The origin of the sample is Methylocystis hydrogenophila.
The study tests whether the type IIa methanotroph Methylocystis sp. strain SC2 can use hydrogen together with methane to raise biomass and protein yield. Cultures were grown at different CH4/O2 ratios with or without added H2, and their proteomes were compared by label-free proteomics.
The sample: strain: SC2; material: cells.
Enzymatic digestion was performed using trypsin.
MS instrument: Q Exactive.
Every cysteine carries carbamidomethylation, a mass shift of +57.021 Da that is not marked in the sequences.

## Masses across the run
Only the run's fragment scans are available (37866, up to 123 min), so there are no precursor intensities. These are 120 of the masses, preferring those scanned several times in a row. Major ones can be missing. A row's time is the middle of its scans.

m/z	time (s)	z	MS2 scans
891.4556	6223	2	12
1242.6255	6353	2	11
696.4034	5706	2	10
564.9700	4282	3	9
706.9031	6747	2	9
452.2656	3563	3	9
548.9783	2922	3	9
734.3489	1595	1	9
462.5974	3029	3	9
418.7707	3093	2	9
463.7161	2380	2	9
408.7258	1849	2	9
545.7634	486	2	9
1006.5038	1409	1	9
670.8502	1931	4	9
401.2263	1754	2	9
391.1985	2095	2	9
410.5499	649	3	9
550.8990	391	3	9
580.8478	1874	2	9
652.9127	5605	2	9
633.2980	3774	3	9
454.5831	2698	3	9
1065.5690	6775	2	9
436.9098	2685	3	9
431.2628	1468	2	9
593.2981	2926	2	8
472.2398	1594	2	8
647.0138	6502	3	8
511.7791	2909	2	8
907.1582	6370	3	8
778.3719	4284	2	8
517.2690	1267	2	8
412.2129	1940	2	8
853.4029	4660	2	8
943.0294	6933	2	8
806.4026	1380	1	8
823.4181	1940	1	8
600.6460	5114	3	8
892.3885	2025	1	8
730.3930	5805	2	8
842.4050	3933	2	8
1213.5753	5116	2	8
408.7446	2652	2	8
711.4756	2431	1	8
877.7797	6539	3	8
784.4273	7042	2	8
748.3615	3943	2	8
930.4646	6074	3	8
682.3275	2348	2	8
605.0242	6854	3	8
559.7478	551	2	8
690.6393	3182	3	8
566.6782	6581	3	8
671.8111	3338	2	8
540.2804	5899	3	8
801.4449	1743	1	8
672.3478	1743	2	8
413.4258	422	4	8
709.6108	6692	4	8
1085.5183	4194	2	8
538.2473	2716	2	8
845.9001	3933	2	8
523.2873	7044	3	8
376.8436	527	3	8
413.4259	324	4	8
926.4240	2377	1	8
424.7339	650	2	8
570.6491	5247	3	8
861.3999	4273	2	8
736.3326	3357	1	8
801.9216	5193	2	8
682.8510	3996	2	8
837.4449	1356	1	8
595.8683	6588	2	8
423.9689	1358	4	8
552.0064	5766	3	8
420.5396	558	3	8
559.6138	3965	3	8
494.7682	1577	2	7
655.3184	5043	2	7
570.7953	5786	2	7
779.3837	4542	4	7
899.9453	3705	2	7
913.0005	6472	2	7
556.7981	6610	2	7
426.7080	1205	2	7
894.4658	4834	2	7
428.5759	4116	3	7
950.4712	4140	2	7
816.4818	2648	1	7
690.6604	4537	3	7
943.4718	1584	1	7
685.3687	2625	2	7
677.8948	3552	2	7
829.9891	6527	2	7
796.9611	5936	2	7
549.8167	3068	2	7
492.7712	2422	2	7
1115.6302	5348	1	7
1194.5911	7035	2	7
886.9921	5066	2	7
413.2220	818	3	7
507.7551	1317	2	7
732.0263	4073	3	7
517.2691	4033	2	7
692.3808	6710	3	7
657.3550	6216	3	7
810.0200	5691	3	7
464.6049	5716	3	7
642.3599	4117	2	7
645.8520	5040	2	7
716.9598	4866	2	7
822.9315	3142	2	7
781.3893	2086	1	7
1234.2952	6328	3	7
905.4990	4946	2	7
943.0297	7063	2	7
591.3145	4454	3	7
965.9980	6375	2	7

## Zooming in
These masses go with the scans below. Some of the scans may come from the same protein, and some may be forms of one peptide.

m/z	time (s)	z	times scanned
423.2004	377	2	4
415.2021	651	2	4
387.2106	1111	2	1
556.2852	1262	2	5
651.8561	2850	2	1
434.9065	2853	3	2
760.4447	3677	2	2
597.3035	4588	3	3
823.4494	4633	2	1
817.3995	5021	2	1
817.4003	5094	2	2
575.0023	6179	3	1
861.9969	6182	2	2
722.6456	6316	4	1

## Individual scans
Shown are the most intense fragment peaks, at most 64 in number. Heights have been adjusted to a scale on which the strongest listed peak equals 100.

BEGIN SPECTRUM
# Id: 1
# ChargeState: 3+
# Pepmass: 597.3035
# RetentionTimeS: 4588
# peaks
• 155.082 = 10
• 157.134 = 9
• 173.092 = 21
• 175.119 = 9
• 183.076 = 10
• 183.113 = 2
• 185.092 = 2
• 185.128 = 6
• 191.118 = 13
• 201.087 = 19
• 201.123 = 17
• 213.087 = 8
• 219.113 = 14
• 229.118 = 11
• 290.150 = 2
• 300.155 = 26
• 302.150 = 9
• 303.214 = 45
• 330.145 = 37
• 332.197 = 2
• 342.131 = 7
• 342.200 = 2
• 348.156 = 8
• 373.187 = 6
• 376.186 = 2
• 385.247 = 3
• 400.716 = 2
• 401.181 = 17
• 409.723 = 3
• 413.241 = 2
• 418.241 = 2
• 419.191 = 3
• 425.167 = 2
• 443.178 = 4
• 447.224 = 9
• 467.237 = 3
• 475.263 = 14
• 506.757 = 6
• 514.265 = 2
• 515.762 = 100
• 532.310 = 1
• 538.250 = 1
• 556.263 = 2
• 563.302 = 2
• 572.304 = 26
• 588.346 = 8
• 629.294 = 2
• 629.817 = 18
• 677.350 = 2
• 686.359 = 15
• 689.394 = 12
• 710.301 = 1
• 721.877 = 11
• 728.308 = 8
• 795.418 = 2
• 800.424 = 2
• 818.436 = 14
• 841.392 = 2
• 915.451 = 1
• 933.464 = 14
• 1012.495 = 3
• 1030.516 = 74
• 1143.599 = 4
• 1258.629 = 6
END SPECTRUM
Matches:
* EAFALDLPDETIGDKR [almost certain]
Labelled peaks:
157.13  int. AL-CO
173.09  a2
175.12  y1
183.08  b2-H2O
185.09  int. PD-CO
185.13  int. AL
191.12  int. AF-CO
201.09  b2
201.12  int. LD-CO
213.09  int. PD
219.11  int. AF
229.12  int. LD
290.15  int. AFA
300.16  int. ALD
303.21  y2
330.15  b3-H2O
332.20  int. FAL
342.13  int. PDE
342.20  int. LDL
348.16  b3
400.72  y7-H2O^2+
401.18  b4-H2O
409.72  y7^2+
413.24  int. ALDL
418.24  y3
419.19  b4
443.18  int. PDET
447.22  int. FALD
467.24  y8^2+
475.26  y4
506.76  y9-H2O^2+
514.27  b5-H2O
515.76  y9^2+
556.26  int. PDETI
563.30  y10-H2O^2+
572.30  y10^2+
588.35  y5
629.29  b6-H2O
629.82  y11^2+
677.35  y12-H2O^2+
686.36  y12^2+
689.39  y6
721.88  y13^2+
795.42  y14^2+
800.42  y7-H2O
818.44  y7
915.45  y8-H2O
933.46  y8
1030.52  y9
1143.60  y10
1258.63  y11

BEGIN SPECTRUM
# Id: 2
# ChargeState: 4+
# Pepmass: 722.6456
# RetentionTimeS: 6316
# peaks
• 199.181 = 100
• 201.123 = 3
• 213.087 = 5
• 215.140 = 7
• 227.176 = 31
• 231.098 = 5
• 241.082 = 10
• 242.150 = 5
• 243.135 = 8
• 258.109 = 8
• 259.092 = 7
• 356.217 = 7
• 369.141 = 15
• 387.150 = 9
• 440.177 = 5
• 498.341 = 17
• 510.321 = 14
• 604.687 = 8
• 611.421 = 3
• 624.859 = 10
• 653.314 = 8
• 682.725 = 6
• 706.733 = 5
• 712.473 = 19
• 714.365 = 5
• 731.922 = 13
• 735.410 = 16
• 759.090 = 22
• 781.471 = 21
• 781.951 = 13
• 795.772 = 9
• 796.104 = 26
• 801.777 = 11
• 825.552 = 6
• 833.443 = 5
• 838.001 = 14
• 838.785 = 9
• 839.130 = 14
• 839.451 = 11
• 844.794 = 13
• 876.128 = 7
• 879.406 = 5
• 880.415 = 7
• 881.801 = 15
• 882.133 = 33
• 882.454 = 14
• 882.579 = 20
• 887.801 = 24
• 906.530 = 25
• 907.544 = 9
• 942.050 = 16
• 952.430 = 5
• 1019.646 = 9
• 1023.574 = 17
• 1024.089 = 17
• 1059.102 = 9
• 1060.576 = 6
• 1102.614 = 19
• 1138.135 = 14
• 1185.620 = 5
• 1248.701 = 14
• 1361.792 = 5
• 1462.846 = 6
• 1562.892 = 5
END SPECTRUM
Matches: unknown

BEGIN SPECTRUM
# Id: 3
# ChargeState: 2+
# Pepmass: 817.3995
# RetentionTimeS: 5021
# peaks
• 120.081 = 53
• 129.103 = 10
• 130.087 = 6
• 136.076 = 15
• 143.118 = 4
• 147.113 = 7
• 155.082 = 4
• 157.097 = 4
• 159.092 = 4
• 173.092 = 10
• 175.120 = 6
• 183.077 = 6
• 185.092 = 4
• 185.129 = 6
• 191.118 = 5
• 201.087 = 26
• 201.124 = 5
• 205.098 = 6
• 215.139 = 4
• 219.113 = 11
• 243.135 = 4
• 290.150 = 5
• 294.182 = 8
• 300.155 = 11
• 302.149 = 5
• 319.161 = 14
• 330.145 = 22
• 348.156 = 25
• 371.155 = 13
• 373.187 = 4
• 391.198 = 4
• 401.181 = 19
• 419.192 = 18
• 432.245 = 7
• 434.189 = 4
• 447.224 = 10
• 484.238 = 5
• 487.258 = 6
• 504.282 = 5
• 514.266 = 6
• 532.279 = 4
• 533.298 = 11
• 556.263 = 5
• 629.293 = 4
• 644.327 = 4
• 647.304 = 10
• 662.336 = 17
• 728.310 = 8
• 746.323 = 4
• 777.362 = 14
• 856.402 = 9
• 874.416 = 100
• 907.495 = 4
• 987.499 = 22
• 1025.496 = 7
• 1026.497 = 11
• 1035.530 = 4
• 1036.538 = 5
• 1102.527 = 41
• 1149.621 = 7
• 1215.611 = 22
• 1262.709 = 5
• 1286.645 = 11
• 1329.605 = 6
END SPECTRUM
Relative to scan 1, this peptide measures about 156.10 Da lighter. The peaks in common include that scan's b2, b3 and b4. Moved by the same mass: that scan's y2 to 147.11 (y1 here), y4 to 319.16 (y3 here), y5 to 432.25 (y4 here), y6 to 533.30 (y5 here), y7 to 662.34 (y6 here).
Matches:
* EAFALDLPDETIGDK [almost certain]
Labelled peaks:
120.08  F immonium
129.10  y1-H2O
130.09  y1-NH3
147.11  y1
173.09  a2
183.08  b2-H2O
185.13  int. AL
191.12  int. AF-CO
201.09  b2
215.14  int. TI
219.11  int. AF
290.15  int. AFA
300.16  int. ALD
319.16  y3
330.15  b3-H2O
348.16  b3
391.20  a4
401.18  b4-H2O
419.19  b4
432.25  y4
447.22  int. FALD
504.28  a5
514.27  b5-H2O
532.28  b5
533.30  y5
556.26  int. PDETI
629.29  b6-H2O
644.33  y6-H2O
647.30  b6
662.34  y6
777.36  y7
856.40  y8-H2O
874.42  y8
987.50  y9
1102.53  y10
1215.61  y11
1286.65  y12

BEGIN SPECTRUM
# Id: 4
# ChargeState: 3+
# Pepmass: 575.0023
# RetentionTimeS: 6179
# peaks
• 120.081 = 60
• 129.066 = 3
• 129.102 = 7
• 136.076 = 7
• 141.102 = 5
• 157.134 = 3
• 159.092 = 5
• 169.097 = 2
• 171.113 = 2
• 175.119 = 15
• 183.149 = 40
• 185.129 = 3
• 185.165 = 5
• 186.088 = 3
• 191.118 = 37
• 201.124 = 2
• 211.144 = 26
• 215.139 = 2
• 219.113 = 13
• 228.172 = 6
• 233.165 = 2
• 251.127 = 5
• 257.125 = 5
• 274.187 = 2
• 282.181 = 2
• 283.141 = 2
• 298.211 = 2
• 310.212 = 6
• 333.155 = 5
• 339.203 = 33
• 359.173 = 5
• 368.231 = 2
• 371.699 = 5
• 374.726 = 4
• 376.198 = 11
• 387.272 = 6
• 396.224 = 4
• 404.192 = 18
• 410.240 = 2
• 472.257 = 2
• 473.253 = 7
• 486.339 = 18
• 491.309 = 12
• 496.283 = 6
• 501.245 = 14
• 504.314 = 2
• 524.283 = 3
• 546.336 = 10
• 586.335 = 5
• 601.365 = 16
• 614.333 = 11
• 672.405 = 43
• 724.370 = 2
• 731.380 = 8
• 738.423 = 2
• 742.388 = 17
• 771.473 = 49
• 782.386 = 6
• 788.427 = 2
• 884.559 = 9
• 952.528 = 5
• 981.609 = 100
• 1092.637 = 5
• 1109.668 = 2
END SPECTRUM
Matches:
* AFGGAPIQPLVADVIVR [almost certain]
Labelled peaks:
120.08  F immonium
129.07  int. GA
141.10  int. AP-CO
169.10  int. AP
171.11  int. VA
175.12  y1
183.15  int. PI-CO
186.09  int. GGA
191.12  a2
211.14  int. PI
219.11  b2
274.19  y2
282.18  int. API
283.14  int. GGAP
310.21  int. PLV
333.16  b4
339.20  int. PIQ
376.20  a5
387.27  y3
404.19  b5
410.24  int. APIQ
473.25  a6
486.34  y4
491.31  y9^2+
501.25  b6
546.34  y10-H2O^2+
586.34  a7
601.37  y5
614.33  b7
672.41  y6
724.37  b8-H2O
742.39  b8
771.47  y7
884.56  y8
952.53  b10
981.61  y9
1092.64  y10-NH3
1109.67  y10

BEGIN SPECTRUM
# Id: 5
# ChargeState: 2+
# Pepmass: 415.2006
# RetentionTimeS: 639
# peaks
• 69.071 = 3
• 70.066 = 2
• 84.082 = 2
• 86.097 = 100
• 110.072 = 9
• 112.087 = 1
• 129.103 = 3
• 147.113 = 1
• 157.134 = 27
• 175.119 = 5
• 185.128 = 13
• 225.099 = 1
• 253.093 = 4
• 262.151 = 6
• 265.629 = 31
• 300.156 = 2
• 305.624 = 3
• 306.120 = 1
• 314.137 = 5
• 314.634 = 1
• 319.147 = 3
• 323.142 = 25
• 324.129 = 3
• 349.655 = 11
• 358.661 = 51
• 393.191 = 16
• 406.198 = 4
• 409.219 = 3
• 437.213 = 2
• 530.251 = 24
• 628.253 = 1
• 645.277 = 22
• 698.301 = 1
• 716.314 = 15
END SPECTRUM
Matches:
* IADHMSR [almost certain]
Labelled peaks:
86.10  L/I immonium
110.07  H immonium
112.09  R-NH3 immonium
157.13  a2
175.12  y1
185.13  b2
225.10  int. DH-CO
253.09  int. DH
262.15  y2
265.63  y4^2+
300.16  b3
314.14  y5-H2O^2+
323.14  y5^2+
324.13  int. ADH
349.66  y6-H2O^2+
358.66  y6^2+
393.19  y3
406.20  precursor-H2O^2+
409.22  a4
437.21  b4
530.25  y4
628.25  y5-NH3
645.28  y5
698.30  y6-H2O
716.31  y6

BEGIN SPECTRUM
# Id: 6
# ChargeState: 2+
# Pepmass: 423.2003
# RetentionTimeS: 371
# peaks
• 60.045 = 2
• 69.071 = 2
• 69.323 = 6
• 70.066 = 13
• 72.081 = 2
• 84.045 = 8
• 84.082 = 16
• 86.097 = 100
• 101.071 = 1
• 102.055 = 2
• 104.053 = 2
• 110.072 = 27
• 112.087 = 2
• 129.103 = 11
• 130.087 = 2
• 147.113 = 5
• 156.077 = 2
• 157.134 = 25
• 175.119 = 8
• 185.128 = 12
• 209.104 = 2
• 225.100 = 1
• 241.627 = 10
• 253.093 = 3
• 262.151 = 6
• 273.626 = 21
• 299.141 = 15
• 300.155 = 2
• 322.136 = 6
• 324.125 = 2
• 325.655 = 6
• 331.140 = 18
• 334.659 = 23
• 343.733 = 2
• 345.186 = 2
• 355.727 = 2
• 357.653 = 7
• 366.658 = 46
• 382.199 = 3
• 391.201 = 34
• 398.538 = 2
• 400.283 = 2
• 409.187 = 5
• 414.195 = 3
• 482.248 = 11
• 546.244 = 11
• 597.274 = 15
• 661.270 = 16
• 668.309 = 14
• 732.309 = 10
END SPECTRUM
Against scan 5, the neutral mass is about 16.00 Da heavier. Shared peaks include scan 5's b2, b3, y1 and y2. Shifted by that mass, divided by the ion's charge: scan 5's y3 to 409.19, y4 to 546.24, y4^2+ to 273.63, y5 to 661.27, y5^2+ to 331.14.
Matches:
* IADHM[Oxidation]SR [almost certain]
Labelled peaks:
60.05  S immonium
86.10  L/I immonium
104.05  M immonium
110.07  H immonium
112.09  R-NH3 immonium
157.13  a2
175.12  y1
185.13  b2
225.10  int. DH-CO
241.63  y4-CH4SO^2+
253.09  int. DH
262.15  y2
273.63  y4^2+
299.14  y5-CH4SO^2+
300.16  b3
322.14  y5-H2O^2+
331.14  y5^2+
334.66  y6-CH4SO^2+
345.19  y3-CH4SO
357.65  y6-H2O^2+
366.66  y6^2+
391.20  precursor-CH4SO^2+
409.19  y3
414.20  precursor-H2O^2+
482.25  y4-CH4SO
546.24  y4
597.27  y5-CH4SO
661.27  y5
668.31  y6-CH4SO
732.31  y6

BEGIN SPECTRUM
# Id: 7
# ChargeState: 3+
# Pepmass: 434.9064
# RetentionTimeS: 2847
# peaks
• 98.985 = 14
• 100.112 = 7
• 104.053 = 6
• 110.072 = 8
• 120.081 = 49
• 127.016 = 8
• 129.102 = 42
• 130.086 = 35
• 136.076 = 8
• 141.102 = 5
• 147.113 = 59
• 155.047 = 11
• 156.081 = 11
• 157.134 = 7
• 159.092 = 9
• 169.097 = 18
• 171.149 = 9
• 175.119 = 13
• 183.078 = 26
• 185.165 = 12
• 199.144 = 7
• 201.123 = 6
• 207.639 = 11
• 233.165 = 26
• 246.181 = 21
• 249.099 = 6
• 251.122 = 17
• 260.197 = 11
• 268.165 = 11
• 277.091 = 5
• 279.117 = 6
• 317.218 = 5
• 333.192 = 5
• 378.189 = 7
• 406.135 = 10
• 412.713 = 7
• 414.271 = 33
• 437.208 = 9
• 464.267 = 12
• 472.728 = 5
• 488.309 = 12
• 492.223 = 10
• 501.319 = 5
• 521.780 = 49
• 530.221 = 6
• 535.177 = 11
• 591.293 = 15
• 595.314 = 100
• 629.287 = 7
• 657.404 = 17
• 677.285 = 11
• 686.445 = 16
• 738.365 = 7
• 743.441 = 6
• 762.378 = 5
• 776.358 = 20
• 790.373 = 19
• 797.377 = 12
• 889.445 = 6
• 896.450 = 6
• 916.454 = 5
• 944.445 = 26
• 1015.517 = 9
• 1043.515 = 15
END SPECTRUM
Matches:
* LFDREEVPAVK [almost certain]
Labelled peaks:
120.08  F immonium
129.10  y1-H2O
130.09  y1-NH3
141.10  int. PA-CO
147.11  y1
169.10  int. PA
207.64  y4^2+
233.17  a2
246.18  y2
268.17  int. VPA
317.22  y3
414.27  y4
464.27  y8^2+
521.78  y9^2+
530.22  int. DREE
595.31  y10^2+
762.38  a6
790.37  b6
889.45  b7

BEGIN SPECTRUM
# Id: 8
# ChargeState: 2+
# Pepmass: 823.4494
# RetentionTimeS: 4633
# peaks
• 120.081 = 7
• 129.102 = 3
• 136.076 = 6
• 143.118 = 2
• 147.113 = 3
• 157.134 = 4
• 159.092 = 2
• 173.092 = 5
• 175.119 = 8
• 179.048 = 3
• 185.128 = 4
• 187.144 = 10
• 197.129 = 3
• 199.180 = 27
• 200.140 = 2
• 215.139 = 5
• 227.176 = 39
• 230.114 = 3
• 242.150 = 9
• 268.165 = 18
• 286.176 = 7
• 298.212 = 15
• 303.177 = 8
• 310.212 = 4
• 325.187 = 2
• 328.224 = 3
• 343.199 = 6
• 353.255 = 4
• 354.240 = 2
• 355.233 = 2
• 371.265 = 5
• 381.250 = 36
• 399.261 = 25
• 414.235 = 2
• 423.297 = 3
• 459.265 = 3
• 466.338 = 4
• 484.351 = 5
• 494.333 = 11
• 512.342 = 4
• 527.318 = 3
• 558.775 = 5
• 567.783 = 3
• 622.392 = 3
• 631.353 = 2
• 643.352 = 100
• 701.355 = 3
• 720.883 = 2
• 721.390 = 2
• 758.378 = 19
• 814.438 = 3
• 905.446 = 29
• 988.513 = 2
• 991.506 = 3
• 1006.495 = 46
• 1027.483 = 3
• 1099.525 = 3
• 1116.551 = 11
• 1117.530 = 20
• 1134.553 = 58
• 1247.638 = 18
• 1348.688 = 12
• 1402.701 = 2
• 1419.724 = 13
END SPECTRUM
Matches:
* ILATIQTFDPSGVGAR [almost certain]
Labelled peaks:
120.08  F immonium
157.13  int. LA-CO
173.09  int. AT
175.12  y1
185.13  int. LA
187.14  int. TI-CO
197.13  int. TI-H2O
199.18  a2
215.14  int. TI
227.18  b2
230.11  int. QT
242.15  int. IQ
268.17  int. LAT-H2O
286.18  int. LAT
298.21  b3
303.18  y3
325.19  int. TIQ-H2O
343.20  int. TIQ
371.27  a4
381.25  b4-H2O
399.26  b4
414.24  int. ATIQ
459.27  y5
484.35  a5
494.33  b5-H2O
512.34  b5
558.78  y11-H2O^2+
567.78  y11^2+
622.39  b6-H2O
643.35  y7
701.36  y14-H2O^2+
758.38  y8
814.44  precursor-H2O^2+
905.45  y9
1006.50  y10
1116.55  y11-H2O
1117.53  y11-NH3
1134.55  y11
1247.64  y12
1348.69  y13
1402.70  y14-NH3
1419.72  y14

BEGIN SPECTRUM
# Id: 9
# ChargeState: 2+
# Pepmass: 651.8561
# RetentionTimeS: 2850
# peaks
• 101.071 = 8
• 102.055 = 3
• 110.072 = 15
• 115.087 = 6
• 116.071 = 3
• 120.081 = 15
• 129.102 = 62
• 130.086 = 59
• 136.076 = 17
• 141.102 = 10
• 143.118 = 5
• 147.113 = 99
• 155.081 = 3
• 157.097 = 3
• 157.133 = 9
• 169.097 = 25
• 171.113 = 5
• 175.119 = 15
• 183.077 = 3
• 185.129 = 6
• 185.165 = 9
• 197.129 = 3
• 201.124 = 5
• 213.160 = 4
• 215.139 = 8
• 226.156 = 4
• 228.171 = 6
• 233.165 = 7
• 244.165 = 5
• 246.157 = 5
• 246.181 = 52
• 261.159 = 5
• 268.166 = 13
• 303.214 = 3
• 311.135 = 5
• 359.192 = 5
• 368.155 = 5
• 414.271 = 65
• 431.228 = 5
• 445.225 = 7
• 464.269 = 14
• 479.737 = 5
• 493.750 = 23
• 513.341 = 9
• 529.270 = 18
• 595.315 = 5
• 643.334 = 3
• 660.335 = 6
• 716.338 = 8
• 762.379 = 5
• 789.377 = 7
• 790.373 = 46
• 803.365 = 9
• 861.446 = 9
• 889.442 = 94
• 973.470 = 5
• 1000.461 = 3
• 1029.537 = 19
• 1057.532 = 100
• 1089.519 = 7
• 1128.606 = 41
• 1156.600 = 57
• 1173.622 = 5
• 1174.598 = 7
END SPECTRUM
Same neutral mass as scan 7, at another charge and at about the same time. Shared peaks include that scan's b6, b7, y1, y2, y4, y8^2+ and y10^2+.
Matches:
* LFDREEVPAVK [almost certain]
Labelled peaks:
102.06  E immonium
120.08  F immonium
129.10  y1-H2O
130.09  y1-NH3
141.10  int. PA-CO
143.12  int. AV-CO
147.11  y1
169.10  int. PA
171.11  int. AV
197.13  int. VP
228.17  y2-H2O
233.17  a2
246.18  y2
261.16  b2
268.17  int. VPA
414.27  y4
445.23  b7^2+
464.27  y8^2+
493.75  b8^2+
513.34  y5
529.27  b9^2+
595.32  y10^2+
762.38  a6
790.37  b6
861.45  a7
889.44  b7
1029.54  a9
1057.53  b9
1128.61  a10
1156.60  b10

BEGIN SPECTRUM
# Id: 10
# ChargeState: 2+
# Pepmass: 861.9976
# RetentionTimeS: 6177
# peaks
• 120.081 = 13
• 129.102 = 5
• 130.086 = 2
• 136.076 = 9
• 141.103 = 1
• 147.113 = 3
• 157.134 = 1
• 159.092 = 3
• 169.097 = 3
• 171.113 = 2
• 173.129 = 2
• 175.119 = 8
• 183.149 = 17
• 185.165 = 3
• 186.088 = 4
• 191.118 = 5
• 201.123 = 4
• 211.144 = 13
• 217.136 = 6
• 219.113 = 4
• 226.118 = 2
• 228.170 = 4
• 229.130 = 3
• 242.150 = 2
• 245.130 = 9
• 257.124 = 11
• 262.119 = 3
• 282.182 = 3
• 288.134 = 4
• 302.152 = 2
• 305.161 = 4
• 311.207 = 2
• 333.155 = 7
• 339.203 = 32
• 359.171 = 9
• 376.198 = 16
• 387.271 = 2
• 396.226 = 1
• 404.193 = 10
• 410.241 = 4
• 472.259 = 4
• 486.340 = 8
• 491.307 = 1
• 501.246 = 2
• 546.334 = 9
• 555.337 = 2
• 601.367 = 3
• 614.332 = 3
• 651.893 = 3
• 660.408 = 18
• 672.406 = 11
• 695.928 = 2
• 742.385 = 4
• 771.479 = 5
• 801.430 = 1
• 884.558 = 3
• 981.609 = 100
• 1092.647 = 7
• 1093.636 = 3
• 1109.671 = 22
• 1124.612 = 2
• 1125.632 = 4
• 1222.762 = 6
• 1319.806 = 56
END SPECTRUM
Same neutral mass as scan 4, in a different charge state and at about the same time. Recurring here: scan 4's y4, y5, y6, y7, y8, y9, y9^2+ and y10.
Matches:
* AFGGAPIQPLVADVIVR [almost certain]
Labelled peaks:
120.08  F immonium
141.10  int. AP-CO
169.10  int. AP
171.11  int. VA
175.12  y1
183.15  int. PI-CO
186.09  int. GGA
191.12  a2
211.14  int. PI
219.11  b2
226.12  int. QP
242.15  int. IQ
262.12  int. FGG
282.18  int. API
305.16  a4
333.16  b4
339.20  int. PIQ
376.20  a5
387.27  y3
404.19  b5
410.24  int. APIQ
486.34  y4
491.31  y9^2+
501.25  b6
546.33  y10-H2O^2+
555.34  y10^2+
601.37  y5
614.33  b7
651.89  y12-NH3^2+
660.41  y12^2+
672.41  y6
695.93  y13^2+
742.39  b8
771.48  y7
884.56  y8
981.61  y9
1092.65  y10-NH3
1109.67  y10
1222.76  y11
1319.81  y12

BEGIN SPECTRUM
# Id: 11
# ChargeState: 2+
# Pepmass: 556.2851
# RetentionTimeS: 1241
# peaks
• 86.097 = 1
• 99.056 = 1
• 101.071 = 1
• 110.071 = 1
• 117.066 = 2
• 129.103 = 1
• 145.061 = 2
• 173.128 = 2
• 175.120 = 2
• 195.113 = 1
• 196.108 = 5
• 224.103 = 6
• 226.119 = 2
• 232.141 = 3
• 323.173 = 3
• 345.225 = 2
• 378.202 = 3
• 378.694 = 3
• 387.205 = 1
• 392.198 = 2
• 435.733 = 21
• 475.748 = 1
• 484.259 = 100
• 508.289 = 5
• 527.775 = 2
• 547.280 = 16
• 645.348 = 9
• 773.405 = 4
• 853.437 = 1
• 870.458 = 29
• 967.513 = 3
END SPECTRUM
Matches:
* GSPPQHYIGR [almost certain]
Labelled peaks:
86.10  L/I immonium
101.07  Q immonium
110.07  H immonium
117.07  a2
145.06  b2
175.12  y1
195.11  int. PP
224.10  b3-H2O
226.12  int. PQ
232.14  y2
323.17  int. PPQ
345.23  y3
378.69  y6-NH3^2+
387.21  y6^2+
435.73  y7^2+
475.75  y8-NH3^2+
484.26  y8^2+
508.29  y4
527.78  y9^2+
547.28  precursor-H2O^2+
645.35  y5
773.41  y6
853.44  y7-NH3
870.46  y7
967.51  y8

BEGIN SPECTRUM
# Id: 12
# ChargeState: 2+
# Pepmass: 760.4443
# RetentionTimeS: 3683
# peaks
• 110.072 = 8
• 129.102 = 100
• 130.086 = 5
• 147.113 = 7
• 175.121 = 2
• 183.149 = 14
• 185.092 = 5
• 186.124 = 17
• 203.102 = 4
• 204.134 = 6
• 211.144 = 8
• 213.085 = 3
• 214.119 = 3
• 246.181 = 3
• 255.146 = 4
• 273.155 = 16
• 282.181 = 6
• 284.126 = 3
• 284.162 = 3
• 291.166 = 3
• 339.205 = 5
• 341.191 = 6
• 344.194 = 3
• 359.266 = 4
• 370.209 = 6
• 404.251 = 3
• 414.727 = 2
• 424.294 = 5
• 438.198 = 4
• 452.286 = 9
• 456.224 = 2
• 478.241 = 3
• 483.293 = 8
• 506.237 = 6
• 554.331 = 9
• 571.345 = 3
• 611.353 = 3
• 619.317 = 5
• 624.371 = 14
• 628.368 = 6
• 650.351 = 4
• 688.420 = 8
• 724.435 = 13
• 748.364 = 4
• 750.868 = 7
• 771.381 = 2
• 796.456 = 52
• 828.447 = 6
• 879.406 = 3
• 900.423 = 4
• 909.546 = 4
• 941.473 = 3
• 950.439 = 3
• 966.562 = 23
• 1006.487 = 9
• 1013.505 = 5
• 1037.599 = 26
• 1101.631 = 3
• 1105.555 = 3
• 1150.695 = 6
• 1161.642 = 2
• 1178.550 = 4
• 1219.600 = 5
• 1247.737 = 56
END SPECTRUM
Matches: no peptide assigned
Several fragments fit a peptide of similar m/z: TTVNVNEEMVLSGK (2+), giving y1 147.11, b2 203.10, y2 204.13, y3 291.17, y4 404.25, y9 1006.49, y10 1105.56, y11 1219.60

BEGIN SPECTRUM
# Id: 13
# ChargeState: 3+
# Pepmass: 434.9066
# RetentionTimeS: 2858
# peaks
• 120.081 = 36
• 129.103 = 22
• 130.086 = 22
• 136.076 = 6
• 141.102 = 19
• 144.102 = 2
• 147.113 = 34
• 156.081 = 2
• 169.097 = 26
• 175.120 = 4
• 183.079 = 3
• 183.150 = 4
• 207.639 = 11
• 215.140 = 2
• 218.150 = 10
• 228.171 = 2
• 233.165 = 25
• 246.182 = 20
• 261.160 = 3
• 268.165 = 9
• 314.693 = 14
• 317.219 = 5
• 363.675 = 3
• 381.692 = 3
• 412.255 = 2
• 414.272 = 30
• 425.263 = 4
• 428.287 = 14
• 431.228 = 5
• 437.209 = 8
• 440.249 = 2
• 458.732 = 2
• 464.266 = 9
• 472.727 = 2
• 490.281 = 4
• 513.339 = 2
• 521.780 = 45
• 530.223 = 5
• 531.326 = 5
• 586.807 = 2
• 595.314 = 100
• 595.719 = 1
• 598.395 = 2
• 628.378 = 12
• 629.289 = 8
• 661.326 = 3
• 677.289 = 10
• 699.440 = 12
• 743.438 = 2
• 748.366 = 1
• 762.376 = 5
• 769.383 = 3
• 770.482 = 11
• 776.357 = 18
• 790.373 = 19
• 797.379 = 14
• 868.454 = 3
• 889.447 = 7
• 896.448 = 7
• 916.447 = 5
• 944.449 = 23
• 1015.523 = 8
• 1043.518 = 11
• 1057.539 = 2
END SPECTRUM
Same neutral mass as scan 9, at another charge and at about the same time. Recurring here: that scan's b7, b9, y1, y2, y4, y5, y8^2+ and y10^2+.
Matches:
* LFDREEVPAVK [almost certain]
Labelled peaks:
120.08  F immonium
129.10  y1-H2O
130.09  y1-NH3
141.10  int. PA-CO
147.11  y1
169.10  int. PA
207.64  y4^2+
228.17  y2-H2O
233.17  a2
246.18  y2
261.16  b2
268.17  int. VPA
317.22  y3
414.27  y4
464.27  y8^2+
513.34  y5
521.78  y9^2+
530.22  int. DREE
586.81  y10-NH3^2+
595.31  y10^2+
661.33  b5
762.38  a6
790.37  b6
889.45  b7
1057.54  b9

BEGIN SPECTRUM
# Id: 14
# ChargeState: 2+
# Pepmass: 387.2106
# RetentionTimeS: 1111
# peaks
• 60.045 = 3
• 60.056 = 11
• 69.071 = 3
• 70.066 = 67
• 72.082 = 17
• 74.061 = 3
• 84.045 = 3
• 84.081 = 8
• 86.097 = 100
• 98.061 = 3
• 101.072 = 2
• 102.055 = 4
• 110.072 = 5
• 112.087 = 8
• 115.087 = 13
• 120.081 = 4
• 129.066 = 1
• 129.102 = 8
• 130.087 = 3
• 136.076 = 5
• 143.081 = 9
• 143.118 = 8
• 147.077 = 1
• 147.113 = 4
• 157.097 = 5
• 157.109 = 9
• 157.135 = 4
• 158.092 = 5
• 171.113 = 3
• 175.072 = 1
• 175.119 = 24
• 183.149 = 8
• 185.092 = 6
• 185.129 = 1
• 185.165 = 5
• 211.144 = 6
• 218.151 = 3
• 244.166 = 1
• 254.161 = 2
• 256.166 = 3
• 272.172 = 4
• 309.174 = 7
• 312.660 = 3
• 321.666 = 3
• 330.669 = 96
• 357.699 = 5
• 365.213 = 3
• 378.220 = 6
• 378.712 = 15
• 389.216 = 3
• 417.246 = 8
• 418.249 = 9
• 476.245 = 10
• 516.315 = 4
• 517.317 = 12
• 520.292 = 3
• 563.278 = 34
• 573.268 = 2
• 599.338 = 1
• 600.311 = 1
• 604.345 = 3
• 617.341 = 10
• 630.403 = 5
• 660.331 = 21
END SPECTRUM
Matches:
* IPSSVDR [highly likely]
Labelled peaks:
60.05  S immonium
70.07  P immonium
72.08  V immonium
86.10  L/I immonium
112.09  R-NH3 immonium
147.08  int. SS-CO
157.10  int. PS-CO
157.11  y1-H2O
158.09  y1-NH3
175.07  int. SS
175.12  y1
183.15  a2
185.09  int. PS
211.14  b2
321.67  y6-H2O^2+
330.67  y6^2+
389.22  y3
476.25  y4
563.28  y5
660.33  y6

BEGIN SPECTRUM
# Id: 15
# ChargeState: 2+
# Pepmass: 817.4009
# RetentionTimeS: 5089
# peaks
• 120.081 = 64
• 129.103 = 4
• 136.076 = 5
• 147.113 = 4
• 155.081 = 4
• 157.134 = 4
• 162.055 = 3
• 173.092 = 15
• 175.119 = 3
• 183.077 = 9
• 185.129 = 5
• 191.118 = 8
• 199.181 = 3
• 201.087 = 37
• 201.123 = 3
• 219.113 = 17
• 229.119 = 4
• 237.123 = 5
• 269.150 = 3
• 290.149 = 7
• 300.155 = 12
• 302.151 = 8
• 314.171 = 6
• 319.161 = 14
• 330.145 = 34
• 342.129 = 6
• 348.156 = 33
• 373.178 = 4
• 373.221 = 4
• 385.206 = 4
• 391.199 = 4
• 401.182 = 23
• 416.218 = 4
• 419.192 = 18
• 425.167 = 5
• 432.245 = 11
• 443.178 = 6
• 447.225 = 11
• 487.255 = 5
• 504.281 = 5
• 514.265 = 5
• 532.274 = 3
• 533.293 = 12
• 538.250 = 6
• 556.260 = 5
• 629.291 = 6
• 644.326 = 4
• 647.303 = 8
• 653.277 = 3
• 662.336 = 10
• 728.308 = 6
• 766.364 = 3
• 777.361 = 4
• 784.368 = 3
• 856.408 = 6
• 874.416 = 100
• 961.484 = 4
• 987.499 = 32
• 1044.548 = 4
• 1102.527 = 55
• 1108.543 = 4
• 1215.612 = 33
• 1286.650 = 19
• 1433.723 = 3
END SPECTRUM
The same precursor as scan 3. The peaks in common include that scan's y5, y6, y7, y8, y9, y10, y11 and y12.
Matches:
* EAFALDLPDETIGDK [almost certain]
Labelled peaks:
120.08  F immonium
129.10  y1-H2O
147.11  y1
157.13  int. AL-CO
173.09  a2
183.08  b2-H2O
185.13  int. AL
191.12  int. AF-CO
201.09  b2
201.12  int. LD-CO
219.11  int. AF
229.12  int. LD
290.15  int. AFA
300.16  int. ALD
319.16  y3
330.15  b3-H2O
342.13  int. PDE
348.16  b3
391.20  a4
401.18  b4-H2O
419.19  b4
432.25  y4
443.18  int. PDET
447.23  int. FALD
504.28  a5
514.27  b5-H2O
532.27  b5
533.29  y5
556.26  int. PDETI
629.29  b6-H2O
644.33  y6-H2O
647.30  b6
662.34  y6
777.36  y7
856.41  y8-H2O
874.42  y8
987.50  y9
1102.53  y10
1215.61  y11
1286.65  y12
1433.72  y13

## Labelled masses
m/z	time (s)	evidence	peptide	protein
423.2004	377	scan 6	IADHM[Oxidation]SR	Flagellar motor protein MotA (A0ABX6EIL8)
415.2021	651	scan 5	IADHMSR	Flagellar motor protein MotA (A0ABX6EIL8)
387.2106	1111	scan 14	IPSSVDR	rpoN
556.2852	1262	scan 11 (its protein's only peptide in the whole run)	GSPPQHYIGR	DUF992 domain-containing protein (A0A3G8M5U1) (rests on one peptide)
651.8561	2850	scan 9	LFDREEVPAVK	Uncharacterized protein (A0A3G8M0H8)
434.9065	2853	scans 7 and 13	LFDREEVPAVK	Uncharacterized protein (A0A3G8M0H8)
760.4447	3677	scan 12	no label	-
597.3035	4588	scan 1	EAFALDLPDETIGDKR	Flagellar motor protein MotA (A0ABX6EIL8)
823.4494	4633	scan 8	ILATIQTFDPSGVGAR	rpoN
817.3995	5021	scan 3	EAFALDLPDETIGDK	Flagellar motor protein MotA (A0ABX6EIL8)
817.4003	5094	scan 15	EAFALDLPDETIGDK	Flagellar motor protein MotA (A0ABX6EIL8)
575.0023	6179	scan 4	AFGGAPIQPLVADVIVR	rpoN
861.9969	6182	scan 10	AFGGAPIQPLVADVIVR	rpoN
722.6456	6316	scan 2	no label	-

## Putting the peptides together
- Scans 1, 3, 5, 6 and 15: 3 peptides of Flagellar motor protein MotA (F7D13_11025, A0ABX6EIL8, Methylocystis rosea). These scans cover residues 72-87 and 90-96 of its 214 residues.
- Scans 4, 8, 10 and 14: 3 peptides of RNA polymerase sigma-54 factor (rpoN, A0ABX6EIQ9, Methylocystis rosea). These scans cover residues 214-229, 295-311 and 502-508 of its 521 residues.